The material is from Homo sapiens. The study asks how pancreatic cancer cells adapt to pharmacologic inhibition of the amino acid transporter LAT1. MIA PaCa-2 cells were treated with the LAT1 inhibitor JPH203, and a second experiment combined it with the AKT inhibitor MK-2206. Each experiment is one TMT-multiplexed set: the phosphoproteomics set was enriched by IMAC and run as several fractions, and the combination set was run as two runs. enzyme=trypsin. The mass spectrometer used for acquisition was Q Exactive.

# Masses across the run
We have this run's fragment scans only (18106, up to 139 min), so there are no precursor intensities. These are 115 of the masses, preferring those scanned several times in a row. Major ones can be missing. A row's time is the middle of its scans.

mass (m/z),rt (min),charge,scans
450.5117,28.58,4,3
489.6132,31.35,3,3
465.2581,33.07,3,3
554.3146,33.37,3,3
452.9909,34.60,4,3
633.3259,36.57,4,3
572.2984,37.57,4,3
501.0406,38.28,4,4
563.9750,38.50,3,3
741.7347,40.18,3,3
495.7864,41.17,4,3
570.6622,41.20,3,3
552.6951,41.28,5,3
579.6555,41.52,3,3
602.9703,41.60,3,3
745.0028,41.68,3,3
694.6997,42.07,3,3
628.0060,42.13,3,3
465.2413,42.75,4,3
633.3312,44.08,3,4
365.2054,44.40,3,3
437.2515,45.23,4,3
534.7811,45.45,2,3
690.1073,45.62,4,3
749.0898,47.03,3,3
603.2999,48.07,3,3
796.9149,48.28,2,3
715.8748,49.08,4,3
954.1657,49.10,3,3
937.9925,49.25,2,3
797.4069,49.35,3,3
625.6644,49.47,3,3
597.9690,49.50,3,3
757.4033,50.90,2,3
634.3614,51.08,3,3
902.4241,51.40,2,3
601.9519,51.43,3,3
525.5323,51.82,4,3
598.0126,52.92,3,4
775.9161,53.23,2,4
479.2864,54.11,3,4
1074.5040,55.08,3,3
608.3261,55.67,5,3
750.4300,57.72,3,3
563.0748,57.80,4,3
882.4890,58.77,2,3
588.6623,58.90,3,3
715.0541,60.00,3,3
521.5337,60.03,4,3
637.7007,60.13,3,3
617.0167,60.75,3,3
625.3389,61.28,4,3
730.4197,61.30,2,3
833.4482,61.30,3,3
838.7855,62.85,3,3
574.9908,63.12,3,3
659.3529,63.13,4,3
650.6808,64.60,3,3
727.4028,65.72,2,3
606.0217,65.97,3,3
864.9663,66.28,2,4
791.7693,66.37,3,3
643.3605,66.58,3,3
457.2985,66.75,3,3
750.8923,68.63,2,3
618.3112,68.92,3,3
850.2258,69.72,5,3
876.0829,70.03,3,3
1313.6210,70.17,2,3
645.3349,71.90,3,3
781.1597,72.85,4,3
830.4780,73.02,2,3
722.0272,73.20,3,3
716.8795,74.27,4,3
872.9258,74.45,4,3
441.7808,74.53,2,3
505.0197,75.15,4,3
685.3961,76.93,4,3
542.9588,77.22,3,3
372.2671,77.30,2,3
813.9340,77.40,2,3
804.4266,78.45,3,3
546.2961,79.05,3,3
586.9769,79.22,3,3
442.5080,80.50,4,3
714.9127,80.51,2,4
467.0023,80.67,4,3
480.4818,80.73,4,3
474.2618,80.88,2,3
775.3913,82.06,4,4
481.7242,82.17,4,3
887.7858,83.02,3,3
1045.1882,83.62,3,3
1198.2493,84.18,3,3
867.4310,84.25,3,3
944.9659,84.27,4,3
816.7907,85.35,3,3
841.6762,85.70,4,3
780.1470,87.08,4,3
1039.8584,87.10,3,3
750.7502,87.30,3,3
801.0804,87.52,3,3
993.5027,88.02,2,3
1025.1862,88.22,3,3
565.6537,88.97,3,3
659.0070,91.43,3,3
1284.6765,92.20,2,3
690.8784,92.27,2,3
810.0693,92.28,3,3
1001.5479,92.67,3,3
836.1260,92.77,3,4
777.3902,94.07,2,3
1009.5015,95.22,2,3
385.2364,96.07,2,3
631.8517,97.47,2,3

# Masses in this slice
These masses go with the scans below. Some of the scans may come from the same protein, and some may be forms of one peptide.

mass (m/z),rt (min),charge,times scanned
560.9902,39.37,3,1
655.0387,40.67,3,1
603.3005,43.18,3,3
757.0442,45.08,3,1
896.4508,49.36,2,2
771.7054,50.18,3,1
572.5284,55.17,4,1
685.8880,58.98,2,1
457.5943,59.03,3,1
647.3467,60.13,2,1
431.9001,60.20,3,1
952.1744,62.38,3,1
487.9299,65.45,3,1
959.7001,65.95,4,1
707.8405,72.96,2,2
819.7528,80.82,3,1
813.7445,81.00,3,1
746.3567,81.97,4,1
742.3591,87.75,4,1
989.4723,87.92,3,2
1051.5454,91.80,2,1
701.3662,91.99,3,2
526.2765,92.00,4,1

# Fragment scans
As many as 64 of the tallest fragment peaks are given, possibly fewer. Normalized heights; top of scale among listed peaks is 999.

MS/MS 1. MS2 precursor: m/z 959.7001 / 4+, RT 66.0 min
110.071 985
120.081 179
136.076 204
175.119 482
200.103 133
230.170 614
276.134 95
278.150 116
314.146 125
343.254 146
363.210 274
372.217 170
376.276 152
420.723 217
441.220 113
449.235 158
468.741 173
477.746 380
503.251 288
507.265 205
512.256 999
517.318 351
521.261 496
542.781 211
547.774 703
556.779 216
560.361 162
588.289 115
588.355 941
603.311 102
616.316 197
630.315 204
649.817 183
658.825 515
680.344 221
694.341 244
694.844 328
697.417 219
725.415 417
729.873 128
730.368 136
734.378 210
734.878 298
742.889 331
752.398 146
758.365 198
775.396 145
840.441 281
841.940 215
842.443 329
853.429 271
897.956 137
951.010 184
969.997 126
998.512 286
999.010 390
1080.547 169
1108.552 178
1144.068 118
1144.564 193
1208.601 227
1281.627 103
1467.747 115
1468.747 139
Matched peaks:
m/z 175.119: y1
m/z 441.220: y3
m/z 588.289: y4
m/z 343.254: b1
m/z 517.318: b3
m/z 588.355: b4
m/z 725.415: b5
m/z 363.210: b5++
m/z 840.441: b6
m/z 420.723: b6++
m/z 449.235: b7++
m/z 477.746: b8++
m/z 853.429: y7-H2O
m/z 468.741: b8-H2O++
m/z 512.256: b9-H3PO4++
m/z 547.774: b10-H3PO4++
m/z 649.817: b12-H3PO4++
m/z 560.361: a4
m/z 697.417: a5
m/z 200.103: int AQ
m/z 276.134: int AFG
m/z 314.146: int GGAQ
m/z 110.071: Imm-H
m/z 120.081: Imm-F
m/z 136.076: Imm-Y
m/z 230.170: intact tag
Candidates:
1) [TMT6plex]-LSSAHN[Deamidated]GGS[Phospho]AFGAAGYGGAQPTPPM[Oxidation]PTRPVSFHER (fairly high)
Protein: Plakophilin-3 (PKP3, Q9Y446)

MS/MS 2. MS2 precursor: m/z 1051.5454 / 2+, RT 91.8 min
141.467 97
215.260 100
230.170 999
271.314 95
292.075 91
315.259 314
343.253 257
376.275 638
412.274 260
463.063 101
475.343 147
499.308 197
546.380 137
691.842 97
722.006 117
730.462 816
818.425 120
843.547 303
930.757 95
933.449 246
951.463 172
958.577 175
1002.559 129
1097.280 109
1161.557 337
Matched peaks:
m/z 376.275: y1
m/z 475.343: y2
m/z 546.380: y3
m/z 730.462: y5
m/z 843.547: y6
m/z 958.577: y7
m/z 343.253: b1
m/z 412.274: b2-H3PO4
m/z 499.308: b3-H3PO4
m/z 818.425: b6-H3PO4
m/z 933.449: b7-H3PO4
m/z 1161.557: b9-H3PO4
m/z 315.259: a1
m/z 1002.559: p-H3PO4++
m/z 230.170: intact tag
Candidates:
1) [TMT6plex]-LS[Phospho]SGFDDIDLPSAVK[TMT6plex] (fairly high)
2) [TMT6plex]-LSS[Phospho]GFDDIDLPSAVK[TMT6plex] (very low)
Protein: Plakophilin-3 (PKP3, Q9Y446)

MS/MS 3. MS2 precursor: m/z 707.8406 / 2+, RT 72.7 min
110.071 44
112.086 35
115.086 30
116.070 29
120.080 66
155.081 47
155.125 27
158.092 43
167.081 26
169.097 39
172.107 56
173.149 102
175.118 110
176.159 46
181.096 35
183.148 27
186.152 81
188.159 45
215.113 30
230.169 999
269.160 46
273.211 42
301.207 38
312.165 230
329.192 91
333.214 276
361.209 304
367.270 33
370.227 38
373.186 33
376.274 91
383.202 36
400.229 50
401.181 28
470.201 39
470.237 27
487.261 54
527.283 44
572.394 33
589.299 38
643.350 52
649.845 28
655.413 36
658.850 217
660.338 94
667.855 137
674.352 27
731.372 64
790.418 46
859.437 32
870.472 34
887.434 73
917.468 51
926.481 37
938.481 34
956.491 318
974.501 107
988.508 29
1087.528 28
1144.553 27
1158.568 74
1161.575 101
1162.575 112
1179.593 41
Matched peaks:
m/z 175.118: y1
m/z 329.192: y3
m/z 400.229: y4
m/z 487.261: y5
m/z 643.350: y7
m/z 790.418: y8
m/z 361.209: b1
m/z 158.092: y1-NH3
m/z 215.113: y2-NH3
m/z 312.165: y3-NH3
m/z 383.202: y4-NH3
m/z 470.237: y5-NH3
m/z 859.437: y9-H3PO4
m/z 956.491: y10-H3PO4
m/z 527.283: b3-H3PO4
m/z 674.352: b4-H3PO4
m/z 731.372: b5-H3PO4
m/z 917.468: b7-H3PO4
m/z 988.508: b8-H3PO4
m/z 333.214: a1
m/z 658.850: p-H3PO4++
m/z 155.081: int PG
m/z 169.097: int AP
m/z 112.086: Imm-R-NH3
m/z 120.080: Imm-F
m/z 230.169: intact tag
Candidates:
1) [TMT6plex]-MPS[Phospho]FGVSAPGR (high)
Protein: Protein AHNAK2 (AHNAK2, Q8IVF2)

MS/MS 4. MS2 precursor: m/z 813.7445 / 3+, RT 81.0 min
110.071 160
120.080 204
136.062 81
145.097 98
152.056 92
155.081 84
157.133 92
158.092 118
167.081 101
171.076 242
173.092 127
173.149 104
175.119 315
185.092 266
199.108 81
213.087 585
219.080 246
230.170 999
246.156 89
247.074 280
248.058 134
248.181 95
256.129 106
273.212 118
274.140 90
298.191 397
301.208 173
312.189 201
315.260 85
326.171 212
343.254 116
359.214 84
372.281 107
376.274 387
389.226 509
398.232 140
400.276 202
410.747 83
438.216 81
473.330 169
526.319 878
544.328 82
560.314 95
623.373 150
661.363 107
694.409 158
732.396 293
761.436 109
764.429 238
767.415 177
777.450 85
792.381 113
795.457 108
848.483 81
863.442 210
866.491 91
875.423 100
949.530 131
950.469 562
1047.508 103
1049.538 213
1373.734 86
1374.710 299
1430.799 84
Matched peaks:
m/z 175.119: y1
m/z 560.314: y5
m/z 661.363: y6
m/z 732.396: y7
m/z 863.442: y8
m/z 950.469: y9
m/z 1049.538: y10
m/z 1374.710: y13
m/z 301.208: b1
m/z 400.276: b2
m/z 792.381: b6
m/z 158.092: y1-NH3
m/z 526.319: b4-H3PO4
m/z 623.373: b5-H3PO4
m/z 694.409: b6-H3PO4
m/z 795.457: b7-H3PO4
m/z 875.423: b7-H2O
m/z 866.491: b8-H3PO4
m/z 1047.508: b9-H2O
m/z 273.212: a1
m/z 372.281: a2
m/z 256.129: int TAT-H2O
m/z 274.140: int TAT
m/z 326.171: int PDL
m/z 230.170: intact tag
Candidates:
1) [TMT6plex]-AVGS[Phospho]PATATPDLVSMATTQGVR (high)
Protein: E1A-binding protein p400 (EP400, Q96L91)

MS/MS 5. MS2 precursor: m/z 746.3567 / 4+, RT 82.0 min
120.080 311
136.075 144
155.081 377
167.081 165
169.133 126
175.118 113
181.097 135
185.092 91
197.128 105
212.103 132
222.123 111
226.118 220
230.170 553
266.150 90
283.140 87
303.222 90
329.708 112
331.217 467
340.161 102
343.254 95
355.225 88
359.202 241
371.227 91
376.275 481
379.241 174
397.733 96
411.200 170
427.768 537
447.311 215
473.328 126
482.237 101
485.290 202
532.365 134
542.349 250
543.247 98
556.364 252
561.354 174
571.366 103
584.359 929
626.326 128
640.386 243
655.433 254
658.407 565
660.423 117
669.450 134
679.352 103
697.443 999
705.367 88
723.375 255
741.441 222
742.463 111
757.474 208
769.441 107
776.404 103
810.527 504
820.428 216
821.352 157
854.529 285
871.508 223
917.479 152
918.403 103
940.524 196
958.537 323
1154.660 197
Matched peaks:
m/z 175.118: y1
m/z 359.202: y3
m/z 821.352: y7
m/z 918.403: y8
m/z 331.217: b1
m/z 485.290: b3
m/z 584.359: b4
m/z 697.443: b5
m/z 810.527: b6
m/z 626.326: y6-H3PO4
m/z 723.375: y7-H3PO4
m/z 820.428: y8-H3PO4
m/z 917.479: y9-H3PO4
m/z 303.222: a1
m/z 556.364: a4
m/z 669.450: a5
m/z 226.118: int PGA
m/z 283.140: int PGAG
m/z 340.161: int PGAGG
m/z 411.200: int PGAGGA
m/z 120.080: Imm-F
m/z 230.170: intact tag
Candidates:
1) [TMT6plex]-TPGVLLPGAGGAAGFGM[Oxidation]TS[Phospho]PPPPTS[Phospho]PSR (low)
2) [TMT6plex]-TPGVLLPGAGGAAGFGM[Oxidation]TS[Phospho]PPPPT[Phospho]SPSR (very low)
3) [TMT6plex]-TPGVLLPGAGGAAGFGM[Oxidation]T[Phospho]SPPPPTS[Phospho]PSR (very low)
Protein: E1A-binding protein p400 (EP400, Q96L91) (or a close relative)

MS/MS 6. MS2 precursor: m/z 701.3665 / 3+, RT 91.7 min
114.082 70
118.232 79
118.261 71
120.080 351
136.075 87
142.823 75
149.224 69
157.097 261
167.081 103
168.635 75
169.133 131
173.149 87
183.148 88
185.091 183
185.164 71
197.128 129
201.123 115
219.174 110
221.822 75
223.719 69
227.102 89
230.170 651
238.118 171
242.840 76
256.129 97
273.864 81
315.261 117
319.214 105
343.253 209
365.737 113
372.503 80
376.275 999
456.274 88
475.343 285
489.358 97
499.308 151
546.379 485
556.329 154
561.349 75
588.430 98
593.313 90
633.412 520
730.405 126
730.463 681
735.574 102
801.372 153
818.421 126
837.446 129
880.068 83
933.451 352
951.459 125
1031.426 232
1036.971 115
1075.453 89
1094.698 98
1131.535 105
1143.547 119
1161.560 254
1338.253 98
The same neutral mass as scan 2, in a different charge state and at about the same time. A modification may sit on another residue here, which would move the fragments between the two sites. Recurring here: scan 2's b1, y1, y2, y3 and y5.
Matched peaks:
m/z 376.275: y1
m/z 475.343: y2
m/z 546.379: y3
m/z 633.412: y4
m/z 730.463: y5
m/z 365.737: y5++
m/z 343.253: b1
m/z 801.372: b5
m/z 1031.426: b7
m/z 499.308: b3-H3PO4
m/z 556.329: b4-H3PO4
m/z 818.421: b6-H3PO4
m/z 933.451: b7-H3PO4
m/z 1161.560: b9-H3PO4
m/z 315.261: a1
m/z 157.097: int PS-CO
m/z 167.081: int PS-H2O
m/z 185.091: int PS
m/z 238.118: int PSA-H2O
m/z 256.129: int PSA
m/z 120.080: Imm-F
m/z 230.170: intact tag
Candidates:
1) [TMT6plex]-LSS[Phospho]GFDDIDLPSAVK[TMT6plex] (low)
2) [TMT6plex]-LS[Phospho]SGFDDIDLPSAVK[TMT6plex] (low)
Protein: Plakophilin-3 (PKP3, Q9Y446)

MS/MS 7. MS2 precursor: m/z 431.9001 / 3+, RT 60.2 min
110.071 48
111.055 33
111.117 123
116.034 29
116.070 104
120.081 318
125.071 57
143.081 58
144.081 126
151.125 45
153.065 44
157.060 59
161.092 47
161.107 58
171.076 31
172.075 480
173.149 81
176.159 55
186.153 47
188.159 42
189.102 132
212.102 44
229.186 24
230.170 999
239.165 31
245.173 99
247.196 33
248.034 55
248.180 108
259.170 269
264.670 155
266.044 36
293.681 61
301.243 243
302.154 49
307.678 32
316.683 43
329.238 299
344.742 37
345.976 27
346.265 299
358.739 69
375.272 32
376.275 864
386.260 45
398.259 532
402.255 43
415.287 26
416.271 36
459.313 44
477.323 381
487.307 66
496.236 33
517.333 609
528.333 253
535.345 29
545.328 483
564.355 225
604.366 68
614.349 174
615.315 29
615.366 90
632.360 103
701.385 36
Matched peaks:
m/z 376.275: y1
m/z 477.323: y2
m/z 239.165: y2++
m/z 564.355: y3
m/z 329.238: b1
m/z 496.236: b2
m/z 459.313: y2-H2O
m/z 398.259: b2-H3PO4
m/z 545.328: b3-H3PO4
m/z 632.360: b4-H3PO4
m/z 301.243: a1
m/z 615.315: a3
m/z 120.081: Imm-F
m/z 230.170: intact tag
Candidates:
1) [TMT6plex]-VS[Phospho]FSSTK[TMT6plex] (high)
Protein: Protein AHNAK2 (AHNAK2, Q8IVF2)

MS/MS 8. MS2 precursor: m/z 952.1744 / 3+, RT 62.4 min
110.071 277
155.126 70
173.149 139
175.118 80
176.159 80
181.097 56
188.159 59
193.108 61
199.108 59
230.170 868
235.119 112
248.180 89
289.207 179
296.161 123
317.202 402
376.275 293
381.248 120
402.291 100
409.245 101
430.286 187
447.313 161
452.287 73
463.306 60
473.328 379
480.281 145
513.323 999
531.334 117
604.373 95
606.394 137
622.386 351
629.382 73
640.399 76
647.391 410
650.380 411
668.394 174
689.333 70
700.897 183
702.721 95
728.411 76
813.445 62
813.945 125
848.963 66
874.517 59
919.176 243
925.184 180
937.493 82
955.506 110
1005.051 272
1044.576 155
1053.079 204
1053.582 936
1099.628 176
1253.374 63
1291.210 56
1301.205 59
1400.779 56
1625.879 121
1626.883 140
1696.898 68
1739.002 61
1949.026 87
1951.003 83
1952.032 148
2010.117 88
Matched peaks:
m/z 376.275: y1
m/z 463.306: y2
m/z 647.391: y4
m/z 874.517: y7
m/z 1099.628: y9
m/z 1625.879: y14
m/z 813.445: y14++
m/z 1696.898: y15
m/z 848.963: y15++
m/z 317.202: b1
m/z 430.286: b2
m/z 531.334: b3
m/z 668.394: b4
m/z 629.382: y4-H2O
m/z 513.323: b3-H2O
m/z 650.380: b4-H2O
m/z 289.207: a1
m/z 402.291: a2
m/z 640.399: a4
m/z 110.071: Imm-H
m/z 230.170: intact tag
m/z 813.945: y14++ isotope
m/z 1626.883: y14 isotope
Candidates:
1) [TMT6plex]-SLTHPPT[Phospho]IAPEGSRPQGGLPSSK[TMT6plex] with an M+2 precursor (fairly high)
2) [TMT6plex]-SLT[Phospho]HPPTIAPEGSRPQGGLPSSK[TMT6plex] with an M+2 precursor (very low)
Protein: Probable helicase senataxin (SETX, Q7Z333)

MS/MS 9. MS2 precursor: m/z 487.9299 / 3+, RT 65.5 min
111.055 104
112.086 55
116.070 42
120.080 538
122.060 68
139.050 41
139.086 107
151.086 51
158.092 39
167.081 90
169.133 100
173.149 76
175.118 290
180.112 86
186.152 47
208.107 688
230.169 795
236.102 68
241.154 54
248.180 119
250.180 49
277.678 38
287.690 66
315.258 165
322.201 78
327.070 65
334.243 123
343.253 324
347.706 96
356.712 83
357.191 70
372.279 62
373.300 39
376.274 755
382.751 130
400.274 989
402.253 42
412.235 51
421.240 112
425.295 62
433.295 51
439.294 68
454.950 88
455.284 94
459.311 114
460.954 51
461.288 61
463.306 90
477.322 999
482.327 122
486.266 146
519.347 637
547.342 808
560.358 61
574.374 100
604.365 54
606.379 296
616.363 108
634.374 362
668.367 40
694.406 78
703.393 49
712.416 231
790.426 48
Matched peaks:
m/z 376.274: y1
m/z 477.322: y2
m/z 574.374: y3
m/z 287.690: y3++
m/z 343.253: b1
m/z 400.274: b2
m/z 547.342: b3
m/z 634.374: b4
m/z 459.311: y2-H2O
m/z 322.201: y4-H3PO4++
m/z 616.363: b4-H2O
m/z 703.393: b5-H2O
m/z 790.426: b6-H3PO4
m/z 315.258: a1
m/z 372.279: a2
m/z 519.347: a3
m/z 606.379: a4
m/z 120.080: Imm-F
m/z 230.169: intact tag
Candidates:
1) [TMT6plex]-LGFSSS[Phospho]PTK[TMT6plex] (fairly high)
Protein: Protein AHNAK2 (AHNAK2, Q8IVF2)

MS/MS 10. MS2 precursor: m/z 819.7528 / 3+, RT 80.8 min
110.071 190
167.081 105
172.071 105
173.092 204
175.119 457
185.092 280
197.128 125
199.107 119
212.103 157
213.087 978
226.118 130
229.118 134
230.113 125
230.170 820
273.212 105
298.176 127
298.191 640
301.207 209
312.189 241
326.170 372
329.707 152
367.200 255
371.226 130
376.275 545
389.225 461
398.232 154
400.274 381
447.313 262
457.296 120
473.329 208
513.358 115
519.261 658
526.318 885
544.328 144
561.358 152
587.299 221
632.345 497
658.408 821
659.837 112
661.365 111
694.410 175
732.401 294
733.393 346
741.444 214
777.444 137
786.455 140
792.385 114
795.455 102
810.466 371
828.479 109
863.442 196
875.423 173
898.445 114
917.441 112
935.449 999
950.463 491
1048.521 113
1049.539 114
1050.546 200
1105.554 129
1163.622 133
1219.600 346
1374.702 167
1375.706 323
Matched peaks:
m/z 175.119: y1
m/z 661.365: y6
m/z 732.401: y7
m/z 863.442: y8
m/z 950.463: y9
m/z 1049.539: y10
m/z 301.207: b1
m/z 400.274: b2
m/z 457.296: b3
m/z 792.385: b6
m/z 526.318: b4-H3PO4
m/z 694.410: b6-H3PO4
m/z 795.455: b7-H3PO4
m/z 875.423: b7-H2O
m/z 273.212: a1
m/z 230.170: intact tag
m/z 1050.546: y10 isotope
Candidates:
1) [TMT6plex]-AVGS[Phospho]PATATP[Oxidation]DLVSMATTQGVR with an M+2 precursor (low)
2) [TMT6plex]-AVGS[Phospho]PATATPDLVSM[Oxidation]ATTQGVR with an M+2 precursor (low)
Protein: E1A-binding protein p400 (EP400, Q96L91)

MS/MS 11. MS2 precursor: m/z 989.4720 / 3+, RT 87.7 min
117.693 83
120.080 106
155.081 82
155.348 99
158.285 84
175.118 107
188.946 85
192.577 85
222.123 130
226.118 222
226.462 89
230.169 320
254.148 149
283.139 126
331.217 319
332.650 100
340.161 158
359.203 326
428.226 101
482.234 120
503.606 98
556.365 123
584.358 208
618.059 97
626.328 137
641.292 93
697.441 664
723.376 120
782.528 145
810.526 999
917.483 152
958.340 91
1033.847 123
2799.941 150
Matched peaks:
m/z 175.118: y1
m/z 359.203: y3
m/z 331.217: b1
m/z 584.358: b4
m/z 697.441: b5
m/z 810.526: b6
m/z 428.226: y4-H3PO4
m/z 626.328: y6-H3PO4
m/z 723.376: y7-H3PO4
m/z 917.483: y9-H3PO4
m/z 556.365: a4
m/z 782.528: a6
m/z 155.081: int PG
m/z 226.118: int PGA
m/z 254.148: int PGV
m/z 283.139: int PGAG
m/z 340.161: int PGAGG
m/z 120.080: Imm-F
m/z 230.169: intact tag
Candidates:
1) [TMT6plex]-TPGVLLPGAGGAAGFGMTS[Phospho]PPPPTS[Phospho]PSR (medium)
2) [TMT6plex]-TPGVLLPGAGGAAGFGMT[Phospho]SPPPPTS[Phospho]PSR (very low)
Protein: E1A-binding protein p400 (EP400, Q96L91) (or a close relative)

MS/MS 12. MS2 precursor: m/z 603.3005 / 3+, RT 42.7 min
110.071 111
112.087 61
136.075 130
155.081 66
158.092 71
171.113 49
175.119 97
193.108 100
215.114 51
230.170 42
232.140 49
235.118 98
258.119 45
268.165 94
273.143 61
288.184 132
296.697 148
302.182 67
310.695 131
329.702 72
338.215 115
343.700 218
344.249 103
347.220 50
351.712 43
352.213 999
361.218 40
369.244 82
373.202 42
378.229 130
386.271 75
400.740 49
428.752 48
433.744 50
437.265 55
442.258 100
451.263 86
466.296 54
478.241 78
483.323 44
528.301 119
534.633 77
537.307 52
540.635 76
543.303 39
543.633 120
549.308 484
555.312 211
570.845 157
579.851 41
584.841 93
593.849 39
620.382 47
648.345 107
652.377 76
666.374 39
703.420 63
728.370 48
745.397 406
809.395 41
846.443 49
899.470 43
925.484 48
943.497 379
Matched peaks:
m/z 175.119: y1
m/z 232.140: y2
m/z 809.395: y7
m/z 386.271: b1
m/z 483.323: b2
m/z 620.382: b3
m/z 310.695: b3++
m/z 158.092: y1-NH3
m/z 215.114: y2-NH3
m/z 478.241: y4-CH4SO
m/z 648.345: y6-CH4SO
m/z 745.397: y7-CH4SO
m/z 846.443: y8-CH4SO
m/z 943.497: y9-CH4SO
m/z 466.296: b2-NH3
m/z 302.182: b3-NH3++
m/z 703.420: b4-H3PO4
m/z 352.213: b4-H3PO4++
m/z 400.740: b5-H3PO4++
m/z 451.263: b6-H3PO4++
m/z 528.301: b8-H3PO4++
m/z 584.841: b9-H3PO4++
m/z 666.374: b10-H3PO4++
m/z 268.165: int PGI
m/z 110.071: Imm-H
m/z 112.087: Imm-R-NH3
m/z 136.075: Imm-Y
m/z 230.170: intact tag
Candidates:
1) [TMT6plex]-RPHT[Phospho]PTPGIYM[Oxidation]GR (high)
Protein: Transformer-2 protein homolog beta (TRA2B, P62995)

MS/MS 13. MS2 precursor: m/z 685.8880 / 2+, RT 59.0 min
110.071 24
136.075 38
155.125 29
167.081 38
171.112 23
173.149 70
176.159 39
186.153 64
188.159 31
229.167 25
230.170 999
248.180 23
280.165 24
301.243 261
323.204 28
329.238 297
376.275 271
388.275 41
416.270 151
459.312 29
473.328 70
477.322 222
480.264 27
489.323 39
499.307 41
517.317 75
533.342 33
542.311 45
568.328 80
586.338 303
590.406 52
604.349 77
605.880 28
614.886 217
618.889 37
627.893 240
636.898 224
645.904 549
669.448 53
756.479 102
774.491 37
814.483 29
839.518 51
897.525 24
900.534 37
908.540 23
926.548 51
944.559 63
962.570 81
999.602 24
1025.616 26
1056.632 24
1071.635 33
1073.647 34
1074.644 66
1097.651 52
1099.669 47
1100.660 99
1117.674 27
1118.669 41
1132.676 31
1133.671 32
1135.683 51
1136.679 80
Matched peaks:
m/z 376.275: y1
m/z 477.322: y2
m/z 590.406: y3
m/z 329.238: b1
m/z 416.270: b2
m/z 517.317: b3
m/z 459.312: y2-H2O
m/z 669.448: y4-H2O
m/z 756.479: y5-H3PO4
m/z 944.559: y7-H3PO4
m/z 499.307: b3-H2O
m/z 586.338: b4-H3PO4
m/z 897.525: b7-H3PO4
m/z 301.243: a1
m/z 388.275: a2
m/z 489.323: a3
m/z 636.898: p-H3PO4++
m/z 230.170: intact tag
Candidates:
1) [TMT6plex]-VSTS[Phospho]PLTK[TMT6plex] (medium)
2) [TMT6plex]-VSTSPLT[Phospho]K[TMT6plex] (very low)
Protein: Thioredoxin-related transmembrane protein 2 (TMX2, Q9Y320)

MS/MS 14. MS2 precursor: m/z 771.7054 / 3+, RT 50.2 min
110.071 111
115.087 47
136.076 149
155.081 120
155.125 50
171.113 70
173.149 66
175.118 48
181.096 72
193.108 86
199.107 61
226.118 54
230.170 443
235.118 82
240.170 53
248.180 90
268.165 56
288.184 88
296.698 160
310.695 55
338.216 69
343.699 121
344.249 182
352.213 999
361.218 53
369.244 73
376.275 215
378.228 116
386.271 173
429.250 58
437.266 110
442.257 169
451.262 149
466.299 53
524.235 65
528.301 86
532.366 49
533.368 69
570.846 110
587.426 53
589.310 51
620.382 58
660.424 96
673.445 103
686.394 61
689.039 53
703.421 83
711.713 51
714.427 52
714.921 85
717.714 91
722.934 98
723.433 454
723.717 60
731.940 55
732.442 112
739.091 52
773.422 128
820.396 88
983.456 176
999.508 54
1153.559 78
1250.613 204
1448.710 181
Relative to scan 12, this peptide measures about 505.21 Da heavier. The peaks in common include scan 12's b1, b3 and b3++.
Matched peaks:
m/z 524.235: y5
m/z 386.271: b1
m/z 620.382: b3
m/z 310.695: b3++
m/z 820.396: y8-CH4SO
m/z 983.456: y9-CH4SO
m/z 1153.559: y11-CH4SO
m/z 1250.613: y12-CH4SO
m/z 1448.710: y14-CH4SO
m/z 466.299: b2-NH3
m/z 703.421: b4-H3PO4
m/z 352.213: b4-H3PO4++
m/z 451.262: b6-H3PO4++
m/z 528.301: b8-H3PO4++
m/z 268.165: int PGI
m/z 110.071: Imm-H
m/z 136.076: Imm-Y
m/z 230.170: intact tag
Candidates:
1) [TMT6plex]-RPHT[Phospho]PTPGIYM[Oxidation]GRPTYGS (medium)
2) [TMT6plex]-RPHTPT[Phospho]PGIYM[Oxidation]GRPTYGS (very low)
Protein: Transformer-2 protein homolog beta (TRA2B, P62995)

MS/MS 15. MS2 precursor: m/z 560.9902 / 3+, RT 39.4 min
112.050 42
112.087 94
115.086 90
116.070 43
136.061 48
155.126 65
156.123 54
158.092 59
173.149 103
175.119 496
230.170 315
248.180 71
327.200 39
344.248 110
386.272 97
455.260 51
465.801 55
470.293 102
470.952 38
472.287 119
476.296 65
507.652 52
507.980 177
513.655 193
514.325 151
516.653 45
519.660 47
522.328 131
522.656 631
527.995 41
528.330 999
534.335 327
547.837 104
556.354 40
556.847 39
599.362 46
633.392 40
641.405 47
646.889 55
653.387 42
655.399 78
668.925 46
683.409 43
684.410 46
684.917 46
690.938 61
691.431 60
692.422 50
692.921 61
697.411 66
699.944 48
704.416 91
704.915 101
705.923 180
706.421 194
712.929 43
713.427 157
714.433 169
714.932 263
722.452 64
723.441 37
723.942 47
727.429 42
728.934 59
Matched peaks:
m/z 175.119: y1
m/z 472.287: y4
m/z 465.801: y6++
m/z 386.272: b1
m/z 158.092: y1-NH3
m/z 455.260: y4-NH3
m/z 599.362: y9-H3PO4++
m/z 470.293: b2-NH3
m/z 653.387: b4-H3PO4
m/z 327.200: b4-H3PO4++
m/z 556.354: b6-H3PO4++
m/z 655.399: b8-H3PO4++
m/z 528.330: p-H3PO4+++
m/z 112.087: Imm-R-NH3
m/z 230.170: intact tag
Candidates:
1) [TMT6plex]-RTPS[Phospho]TK[TMT6plex]PTVR (medium)
2) [TMT6plex]-RT[Phospho]PSTK[TMT6plex]PTVR (very low)
Protein: Protein MTSS 2 (MTSS2, Q765P7)

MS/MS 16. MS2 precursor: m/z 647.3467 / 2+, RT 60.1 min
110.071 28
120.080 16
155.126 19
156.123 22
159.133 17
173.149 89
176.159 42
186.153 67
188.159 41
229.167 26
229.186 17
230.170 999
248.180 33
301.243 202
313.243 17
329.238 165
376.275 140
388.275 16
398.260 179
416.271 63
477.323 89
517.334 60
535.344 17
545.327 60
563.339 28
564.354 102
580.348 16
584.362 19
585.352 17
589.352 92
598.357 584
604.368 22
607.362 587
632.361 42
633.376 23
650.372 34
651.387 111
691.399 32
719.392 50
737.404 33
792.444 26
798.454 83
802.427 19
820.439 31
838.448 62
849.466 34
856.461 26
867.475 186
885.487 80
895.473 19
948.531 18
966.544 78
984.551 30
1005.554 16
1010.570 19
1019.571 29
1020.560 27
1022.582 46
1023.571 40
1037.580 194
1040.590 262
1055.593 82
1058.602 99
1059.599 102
The same neutral mass as scan 7, at another charge and at about the same time. Shared peaks include scan 7's b1, y1, y2 and y3.
Matched peaks:
m/z 376.275: y1
m/z 477.323: y2
m/z 564.354: y3
m/z 651.387: y4
m/z 798.454: y5
m/z 329.238: b1
m/z 633.376: y4-H2O
m/z 867.475: y6-H3PO4
m/z 398.260: b2-H3PO4
m/z 545.327: b3-H3PO4
m/z 632.361: b4-H3PO4
m/z 719.392: b5-H3PO4
m/z 820.439: b6-H3PO4
m/z 301.243: a1
m/z 598.357: p-H3PO4++
m/z 120.080: Imm-F
m/z 230.170: intact tag
Candidates:
1) [TMT6plex]-VS[Phospho]FSSTK[TMT6plex] (fairly high)
Protein: Protein AHNAK2 (AHNAK2, Q8IVF2)

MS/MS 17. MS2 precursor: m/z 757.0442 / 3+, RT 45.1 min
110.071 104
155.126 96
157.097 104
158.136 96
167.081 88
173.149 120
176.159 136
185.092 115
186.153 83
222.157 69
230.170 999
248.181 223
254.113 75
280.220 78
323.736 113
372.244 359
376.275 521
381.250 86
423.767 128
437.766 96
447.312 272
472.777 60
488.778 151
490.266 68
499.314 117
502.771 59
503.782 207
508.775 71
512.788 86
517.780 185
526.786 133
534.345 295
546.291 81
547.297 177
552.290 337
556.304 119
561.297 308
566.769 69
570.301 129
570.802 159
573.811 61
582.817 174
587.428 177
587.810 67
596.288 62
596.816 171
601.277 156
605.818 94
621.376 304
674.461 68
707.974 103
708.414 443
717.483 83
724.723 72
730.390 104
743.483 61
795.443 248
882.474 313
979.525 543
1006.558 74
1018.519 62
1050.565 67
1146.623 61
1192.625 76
Matched peaks:
m/z 376.275: y1
m/z 447.312: y2
m/z 534.345: y3
m/z 621.376: y4
m/z 708.414: y5
m/z 795.443: y6
m/z 882.474: y7
m/z 979.525: y8
m/z 490.266: y8++
m/z 1050.565: y9
m/z 587.428: b1
m/z 674.461: b2
m/z 566.769: b5++
m/z 743.483: b3-H3PO4
m/z 372.244: b3-H3PO4++
m/z 437.766: b4-H3PO4++
m/z 517.780: b5-H3PO4++
m/z 561.297: b6-H3PO4++
m/z 601.277: b6-H2O++
m/z 1192.625: b7-H3PO4
m/z 596.816: b7-H3PO4++
m/z 157.097: int PS-CO
m/z 167.081: int PS-H2O
m/z 185.092: int PS
m/z 230.170: intact tag
Candidates:
1) [TMT6plex]-K[TMT6plex]SS[Phospho]MC[Carbamidomethyl]SAPSSSSSAK[TMT6plex] (high)
Protein: Protein MTSS 2 (MTSS2, Q765P7)

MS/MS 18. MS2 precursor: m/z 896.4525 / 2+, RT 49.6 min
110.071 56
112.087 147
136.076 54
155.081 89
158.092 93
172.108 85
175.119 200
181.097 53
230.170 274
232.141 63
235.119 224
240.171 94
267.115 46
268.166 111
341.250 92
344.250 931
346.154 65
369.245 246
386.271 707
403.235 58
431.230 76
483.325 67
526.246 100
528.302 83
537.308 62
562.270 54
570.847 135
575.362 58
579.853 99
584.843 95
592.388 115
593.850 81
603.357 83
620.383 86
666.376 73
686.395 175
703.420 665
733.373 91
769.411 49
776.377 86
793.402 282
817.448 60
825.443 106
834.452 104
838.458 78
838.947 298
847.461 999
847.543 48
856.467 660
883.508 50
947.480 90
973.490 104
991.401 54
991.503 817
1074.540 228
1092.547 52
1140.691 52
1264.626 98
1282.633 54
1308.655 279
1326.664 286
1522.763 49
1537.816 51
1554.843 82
Relative to scan 12, this peptide measures about 15.99 Da lighter. Recurring here: that scan's b1, b2, b3, y1 and y2. Moved by the same mass: scan 12's y7 to 793.402.
Matched peaks:
m/z 175.119: y1
m/z 232.141: y2
m/z 526.246: y4
m/z 793.402: y7
m/z 991.503: y9
m/z 386.271: b1
m/z 483.325: b2
m/z 620.383: b3
m/z 158.092: y1-NH3
m/z 346.154: y3-NH3
m/z 776.377: y7-NH3
m/z 973.490: y9-H2O
m/z 1074.540: y10-H3PO4
m/z 1308.655: y12-H3PO4
m/z 603.357: b3-NH3
m/z 703.420: b4-H3PO4
m/z 528.302: b8-H3PO4++
m/z 584.843: b9-H3PO4++
m/z 666.376: b10-H3PO4++
m/z 592.388: a3
m/z 847.461: p-H3PO4++
m/z 155.081: int PG
m/z 235.119: int PH
m/z 268.166: int PGI
m/z 431.230: int PGIY
m/z 562.270: int PGIYM
m/z 110.071: Imm-H
m/z 112.087: Imm-R-NH3
m/z 136.076: Imm-Y
m/z 230.170: intact tag
Candidates:
1) [TMT6plex]-RPHT[Phospho]PTPGIYMGR (high)
Protein: Transformer-2 protein homolog beta (TRA2B, P62995)

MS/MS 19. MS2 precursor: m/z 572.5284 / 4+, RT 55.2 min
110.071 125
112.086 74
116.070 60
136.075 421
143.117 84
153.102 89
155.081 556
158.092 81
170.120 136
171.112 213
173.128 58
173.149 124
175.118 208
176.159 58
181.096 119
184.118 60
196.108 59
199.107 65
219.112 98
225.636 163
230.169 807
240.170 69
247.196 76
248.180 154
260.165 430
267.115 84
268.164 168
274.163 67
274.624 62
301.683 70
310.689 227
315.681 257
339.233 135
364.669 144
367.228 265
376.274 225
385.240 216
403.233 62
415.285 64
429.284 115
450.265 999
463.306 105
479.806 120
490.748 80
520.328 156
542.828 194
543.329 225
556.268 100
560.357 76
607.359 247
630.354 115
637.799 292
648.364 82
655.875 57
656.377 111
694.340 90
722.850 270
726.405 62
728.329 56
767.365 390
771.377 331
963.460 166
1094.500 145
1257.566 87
Matched peaks:
m/z 175.118: y1
m/z 767.365: y7
m/z 490.748: y9++
m/z 556.268: y10++
m/z 637.799: y11++
m/z 694.340: y12++
m/z 722.850: y13++
m/z 771.377: y14++
m/z 367.228: b1
m/z 184.118: b1++
m/z 274.624: b2++
m/z 158.092: y1-NH3
m/z 963.460: y9-NH3
m/z 1094.500: y10-NH3
m/z 1257.566: y11-NH3
m/z 450.265: b2-H3PO4
m/z 225.636: b2-H3PO4++
m/z 274.163: b3-H3PO4++
m/z 648.364: b4-H3PO4
m/z 728.329: b4-H2O
m/z 364.669: b4-H2O++
m/z 339.233: a1
m/z 143.117: int GI-CO
m/z 155.081: int PG
m/z 171.112: int GI
m/z 181.096: int PT-H2O
m/z 199.107: int PT
m/z 268.164: int PGI
m/z 110.071: Imm-H
m/z 112.086: Imm-R-NH3
m/z 136.075: Imm-Y
m/z 230.169: intact tag
Candidates:
1) [TMT6plex]-HT[Phospho]PTPGIYMGRPTYGSSR (high)
Protein: Transformer-2 protein homolog beta (TRA2B, P62995)

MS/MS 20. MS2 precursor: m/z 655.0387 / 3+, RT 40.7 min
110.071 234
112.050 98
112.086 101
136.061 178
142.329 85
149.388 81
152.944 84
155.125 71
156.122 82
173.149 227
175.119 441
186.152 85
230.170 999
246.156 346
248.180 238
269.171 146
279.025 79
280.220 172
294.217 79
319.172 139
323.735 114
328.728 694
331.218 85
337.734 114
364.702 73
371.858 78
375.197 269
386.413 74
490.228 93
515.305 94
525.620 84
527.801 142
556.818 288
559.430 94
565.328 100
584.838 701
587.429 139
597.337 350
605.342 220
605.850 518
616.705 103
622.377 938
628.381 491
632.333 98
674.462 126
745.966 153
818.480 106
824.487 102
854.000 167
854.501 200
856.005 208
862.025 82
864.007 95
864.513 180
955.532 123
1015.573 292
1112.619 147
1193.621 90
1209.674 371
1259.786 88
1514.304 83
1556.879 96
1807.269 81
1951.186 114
Matched peaks:
m/z 175.119: y1
m/z 246.156: y2
m/z 375.197: y3
m/z 490.228: y4
m/z 1015.573: y7
m/z 1112.619: y8
m/z 556.818: y8++
m/z 1209.674: y9
m/z 605.342: y9++
m/z 587.429: b1
m/z 294.217: b1++
m/z 328.728: b2-H3PO4++
m/z 745.966: b8-H3PO4++
m/z 559.430: a1
m/z 622.377: p-H3PO4+++
m/z 112.086: Imm-R-NH3
m/z 230.170: intact tag
Candidates:
1) [TMT6plex]-K[TMT6plex]S[Phospho]PPPAK[TMT6plex]DEAR (high)
Protein: NAD-dependent protein deacetylase sirtuin-2 (SIRT2, Q8IXJ6)

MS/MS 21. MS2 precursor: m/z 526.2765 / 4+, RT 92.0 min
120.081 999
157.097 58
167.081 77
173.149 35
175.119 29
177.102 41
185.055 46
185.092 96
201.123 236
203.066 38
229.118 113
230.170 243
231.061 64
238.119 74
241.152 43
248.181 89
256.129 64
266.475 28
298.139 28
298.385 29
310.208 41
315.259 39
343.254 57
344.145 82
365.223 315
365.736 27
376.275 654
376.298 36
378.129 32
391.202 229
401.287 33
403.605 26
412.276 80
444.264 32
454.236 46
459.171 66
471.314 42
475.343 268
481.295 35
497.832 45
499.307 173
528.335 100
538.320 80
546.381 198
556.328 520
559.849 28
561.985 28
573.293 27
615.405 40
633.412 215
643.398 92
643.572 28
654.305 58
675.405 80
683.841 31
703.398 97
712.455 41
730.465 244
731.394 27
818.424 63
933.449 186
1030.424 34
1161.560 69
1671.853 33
Same neutral mass as scan 2, at another charge and at about the same time. Shared peaks include scan 2's b1, y1, y2, y3 and y5.
Matched peaks:
m/z 376.275: y1
m/z 475.343: y2
m/z 546.381: y3
m/z 633.412: y4
m/z 730.465: y5
m/z 365.736: y5++
m/z 343.254: b1
m/z 654.305: b4
m/z 615.405: y4-H2O
m/z 712.455: y5-H2O
m/z 412.276: b2-H3PO4
m/z 499.307: b3-H3PO4
m/z 556.328: b4-H3PO4
m/z 703.398: b5-H3PO4
m/z 818.424: b6-H3PO4
m/z 933.449: b7-H3PO4
m/z 1161.560: b9-H3PO4
m/z 315.259: a1
m/z 157.097: int PS-CO
m/z 167.081: int PS-H2O
m/z 185.092: int PS
m/z 201.123: int DI-CO
m/z 203.066: int DD-CO
m/z 229.118: int DI
m/z 231.061: int DD
m/z 238.119: int PSA-H2O
m/z 256.129: int PSA
m/z 344.145: int DDI
m/z 378.129: int FDD
m/z 459.171: int DDID
m/z 120.081: Imm-F
m/z 230.170: intact tag
Candidates:
1) [TMT6plex]-LS[Phospho]SGFDDIDLPSAVK[TMT6plex] (medium)
2) [TMT6plex]-LSS[Phospho]GFDDIDLPSAVK[TMT6plex] (very low)
Protein: Plakophilin-3 (PKP3, Q9Y446)

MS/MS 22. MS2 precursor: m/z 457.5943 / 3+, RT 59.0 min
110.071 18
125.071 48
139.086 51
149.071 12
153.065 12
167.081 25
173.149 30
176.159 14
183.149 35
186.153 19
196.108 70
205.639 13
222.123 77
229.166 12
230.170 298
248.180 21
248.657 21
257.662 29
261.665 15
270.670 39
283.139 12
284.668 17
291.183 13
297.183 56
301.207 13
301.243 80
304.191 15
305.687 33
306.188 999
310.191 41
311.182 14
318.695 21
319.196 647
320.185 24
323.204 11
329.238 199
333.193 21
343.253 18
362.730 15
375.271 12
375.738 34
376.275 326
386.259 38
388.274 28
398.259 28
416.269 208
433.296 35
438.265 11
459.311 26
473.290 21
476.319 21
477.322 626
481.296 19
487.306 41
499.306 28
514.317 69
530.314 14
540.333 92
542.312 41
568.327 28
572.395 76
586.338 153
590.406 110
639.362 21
Matched peaks:
m/z 376.275: y1
m/z 477.322: y2
m/z 590.406: y3
m/z 329.238: b1
m/z 416.269: b2
m/z 459.311: y2-H2O
m/z 572.395: y3-H2O
m/z 398.259: b2-H2O
m/z 499.306: b3-H2O
m/z 586.338: b4-H3PO4
m/z 301.243: a1
m/z 388.274: a2
m/z 230.170: intact tag
Candidates:
1) [TMT6plex]-VSTS[Phospho]PLTK[TMT6plex] (fairly high)
2) [TMT6plex]-VST[Phospho]SPLTK[TMT6plex] (very low)
Protein: Thioredoxin-related transmembrane protein 2 (TMX2, Q9Y320)

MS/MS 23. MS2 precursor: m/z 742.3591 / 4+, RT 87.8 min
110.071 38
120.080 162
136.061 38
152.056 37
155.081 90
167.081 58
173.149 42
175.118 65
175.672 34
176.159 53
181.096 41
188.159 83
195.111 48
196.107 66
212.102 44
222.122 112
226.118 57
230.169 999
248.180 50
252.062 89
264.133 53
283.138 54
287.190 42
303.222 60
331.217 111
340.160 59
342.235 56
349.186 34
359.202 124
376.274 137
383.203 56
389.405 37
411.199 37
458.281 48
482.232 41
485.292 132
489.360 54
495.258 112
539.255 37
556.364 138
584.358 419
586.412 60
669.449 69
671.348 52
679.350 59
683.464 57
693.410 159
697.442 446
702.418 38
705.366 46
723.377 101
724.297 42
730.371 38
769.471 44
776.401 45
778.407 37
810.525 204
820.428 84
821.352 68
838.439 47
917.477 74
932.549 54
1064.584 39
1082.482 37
Matched peaks:
m/z 175.118: y1
m/z 359.202: y3
m/z 724.297: y6
m/z 821.352: y7
m/z 331.217: b1
m/z 485.292: b3
m/z 584.358: b4
m/z 697.442: b5
m/z 810.525: b6
m/z 723.377: y7-H3PO4
m/z 820.428: y8-H3PO4
m/z 917.477: y9-H3PO4
m/z 303.222: a1
m/z 556.364: a4
m/z 669.449: a5
m/z 226.118: int PGA
m/z 283.138: int PGAG
m/z 340.160: int PGAGG
m/z 411.199: int PGAGGA
m/z 120.080: Imm-F
m/z 230.169: intact tag
Candidates:
1) [TMT6plex]-TPGVLLPGAGGAAGFGMTS[Phospho]PPPPTS[Phospho]PSR (medium)
2) [TMT6plex]-TPGVLLPGAGGAAGFGMT[Phospho]SPPPPTS[Phospho]PSR (very low)
3) [TMT6plex]-TPGVLLPGAGGAAGFGMTS[Phospho]PPPPT[Phospho]SPSR (very low)
Protein: E1A-binding protein p400 (EP400, Q96L91) (or a close relative)

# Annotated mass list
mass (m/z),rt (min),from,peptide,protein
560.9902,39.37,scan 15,[TMT6plex]-RTPS[Phospho]TK[TMT6plex]PTVR (site uncertain),MTSS2
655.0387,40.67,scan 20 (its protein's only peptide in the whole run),[TMT6plex]-K[TMT6plex]S[Phospho]PPPAK[TMT6plex]DEAR,SIRT2 (rests on one peptide)
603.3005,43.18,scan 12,[TMT6plex]-RPHT[Phospho]PTPGIYM[Oxidation]GR,TRA2B
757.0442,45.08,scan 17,[TMT6plex]-K[TMT6plex]SS[Phospho]MC[Carbamidomethyl]SAPSSSSSAK[TMT6plex],MTSS2
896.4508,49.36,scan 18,[TMT6plex]-RPHT[Phospho]PTPGIYMGR,TRA2B
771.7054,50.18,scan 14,[TMT6plex]-RPHT[Phospho]PTPGIYM[Oxidation]GRPTYGS (site uncertain),TRA2B
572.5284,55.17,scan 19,[TMT6plex]-HT[Phospho]PTPGIYMGRPTYGSSR,TRA2B
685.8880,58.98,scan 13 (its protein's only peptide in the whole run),[TMT6plex]-VSTS[Phospho]PLTK[TMT6plex] (site uncertain),TMX2 (rests on one peptide)
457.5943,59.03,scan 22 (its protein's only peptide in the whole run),[TMT6plex]-VSTS[Phospho]PLTK[TMT6plex] (site uncertain),TMX2 (rests on one peptide)
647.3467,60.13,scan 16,[TMT6plex]-VS[Phospho]FSSTK[TMT6plex],AHNAK2
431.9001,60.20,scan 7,[TMT6plex]-VS[Phospho]FSSTK[TMT6plex],AHNAK2
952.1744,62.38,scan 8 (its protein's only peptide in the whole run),[TMT6plex]-SLTHPPT[Phospho]IAPEGSRPQGGLPSSK[TMT6plex] with an M+2 precursor (site uncertain),SETX (rests on one peptide)
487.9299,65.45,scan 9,[TMT6plex]-LGFSSS[Phospho]PTK[TMT6plex],AHNAK2
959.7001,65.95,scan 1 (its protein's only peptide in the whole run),[TMT6plex]-LSSAHN[Deamidated]GGS[Phospho]AFGAAGYGGAQPTPPM[Oxidation]PTRPVSFHER,PKP3 (rests on one peptide)
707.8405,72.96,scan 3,[TMT6plex]-MPS[Phospho]FGVSAPGR,AHNAK2
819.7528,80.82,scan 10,[TMT6plex]-AVGS[Phospho]PATATP[Oxidation]DLVSMATTQGVR with an M+2 precursor (site uncertain),EP400
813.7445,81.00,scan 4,[TMT6plex]-AVGS[Phospho]PATATPDLVSMATTQGVR,EP400
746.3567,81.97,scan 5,[TMT6plex]-TPGVLLPGAGGAAGFGM[Oxidation]TS[Phospho]PPPPTS[Phospho]PSR (site uncertain),EP400 (or a close relative)
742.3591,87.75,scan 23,[TMT6plex]-TPGVLLPGAGGAAGFGMTS[Phospho]PPPPTS[Phospho]PSR (site uncertain),EP400 (or a close relative)
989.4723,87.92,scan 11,[TMT6plex]-TPGVLLPGAGGAAGFGMTS[Phospho]PPPPTS[Phospho]PSR (site uncertain),EP400 (or a close relative)
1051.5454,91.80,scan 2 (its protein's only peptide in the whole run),[TMT6plex]-LS[Phospho]SGFDDIDLPSAVK[TMT6plex] (site uncertain),PKP3 (rests on one peptide)
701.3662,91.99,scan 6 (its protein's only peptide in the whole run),[TMT6plex]-LSS[Phospho]GFDDIDLPSAVK[TMT6plex] (site uncertain),PKP3 (rests on one peptide)
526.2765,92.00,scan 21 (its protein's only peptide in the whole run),[TMT6plex]-LS[Phospho]SGFDDIDLPSAVK[TMT6plex] (site uncertain),PKP3 (rests on one peptide)

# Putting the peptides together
- Scans 1, 2, 6 and 21: 2 peptides of Plakophilin-3 (PKP3, Q9Y446). These scans cover residues 133-167 and 312-326 of its 797 residues.
- Scans 3, 7, 9 and 16: 3 peptides of Protein AHNAK2 (AHNAK2, Q8IVF2). These scans cover residues 1995-2005, 4709-4715 and 5702-5710 of its 5795 residues.
- Scans 4, 5, 10, 11 and 23: 2 peptides of E1A-binding protein p400 (EP400, Q96L91). These scans cover residues 297-324 and 2683-2704 of its 3159 residues. 1 of the peptides could also come from a close relative.
- Scans 12, 14, 18 and 19: 3 peptides of Transformer-2 protein homolog beta (TRA2B, P62995). These scans cover residues 198-217 of its 288 residues.
- Scans 15 and 17: 2 peptides of Protein MTSS 2 (MTSS2, Q765P7). These scans cover residues 272-286 and 566-575 of its 747 residues.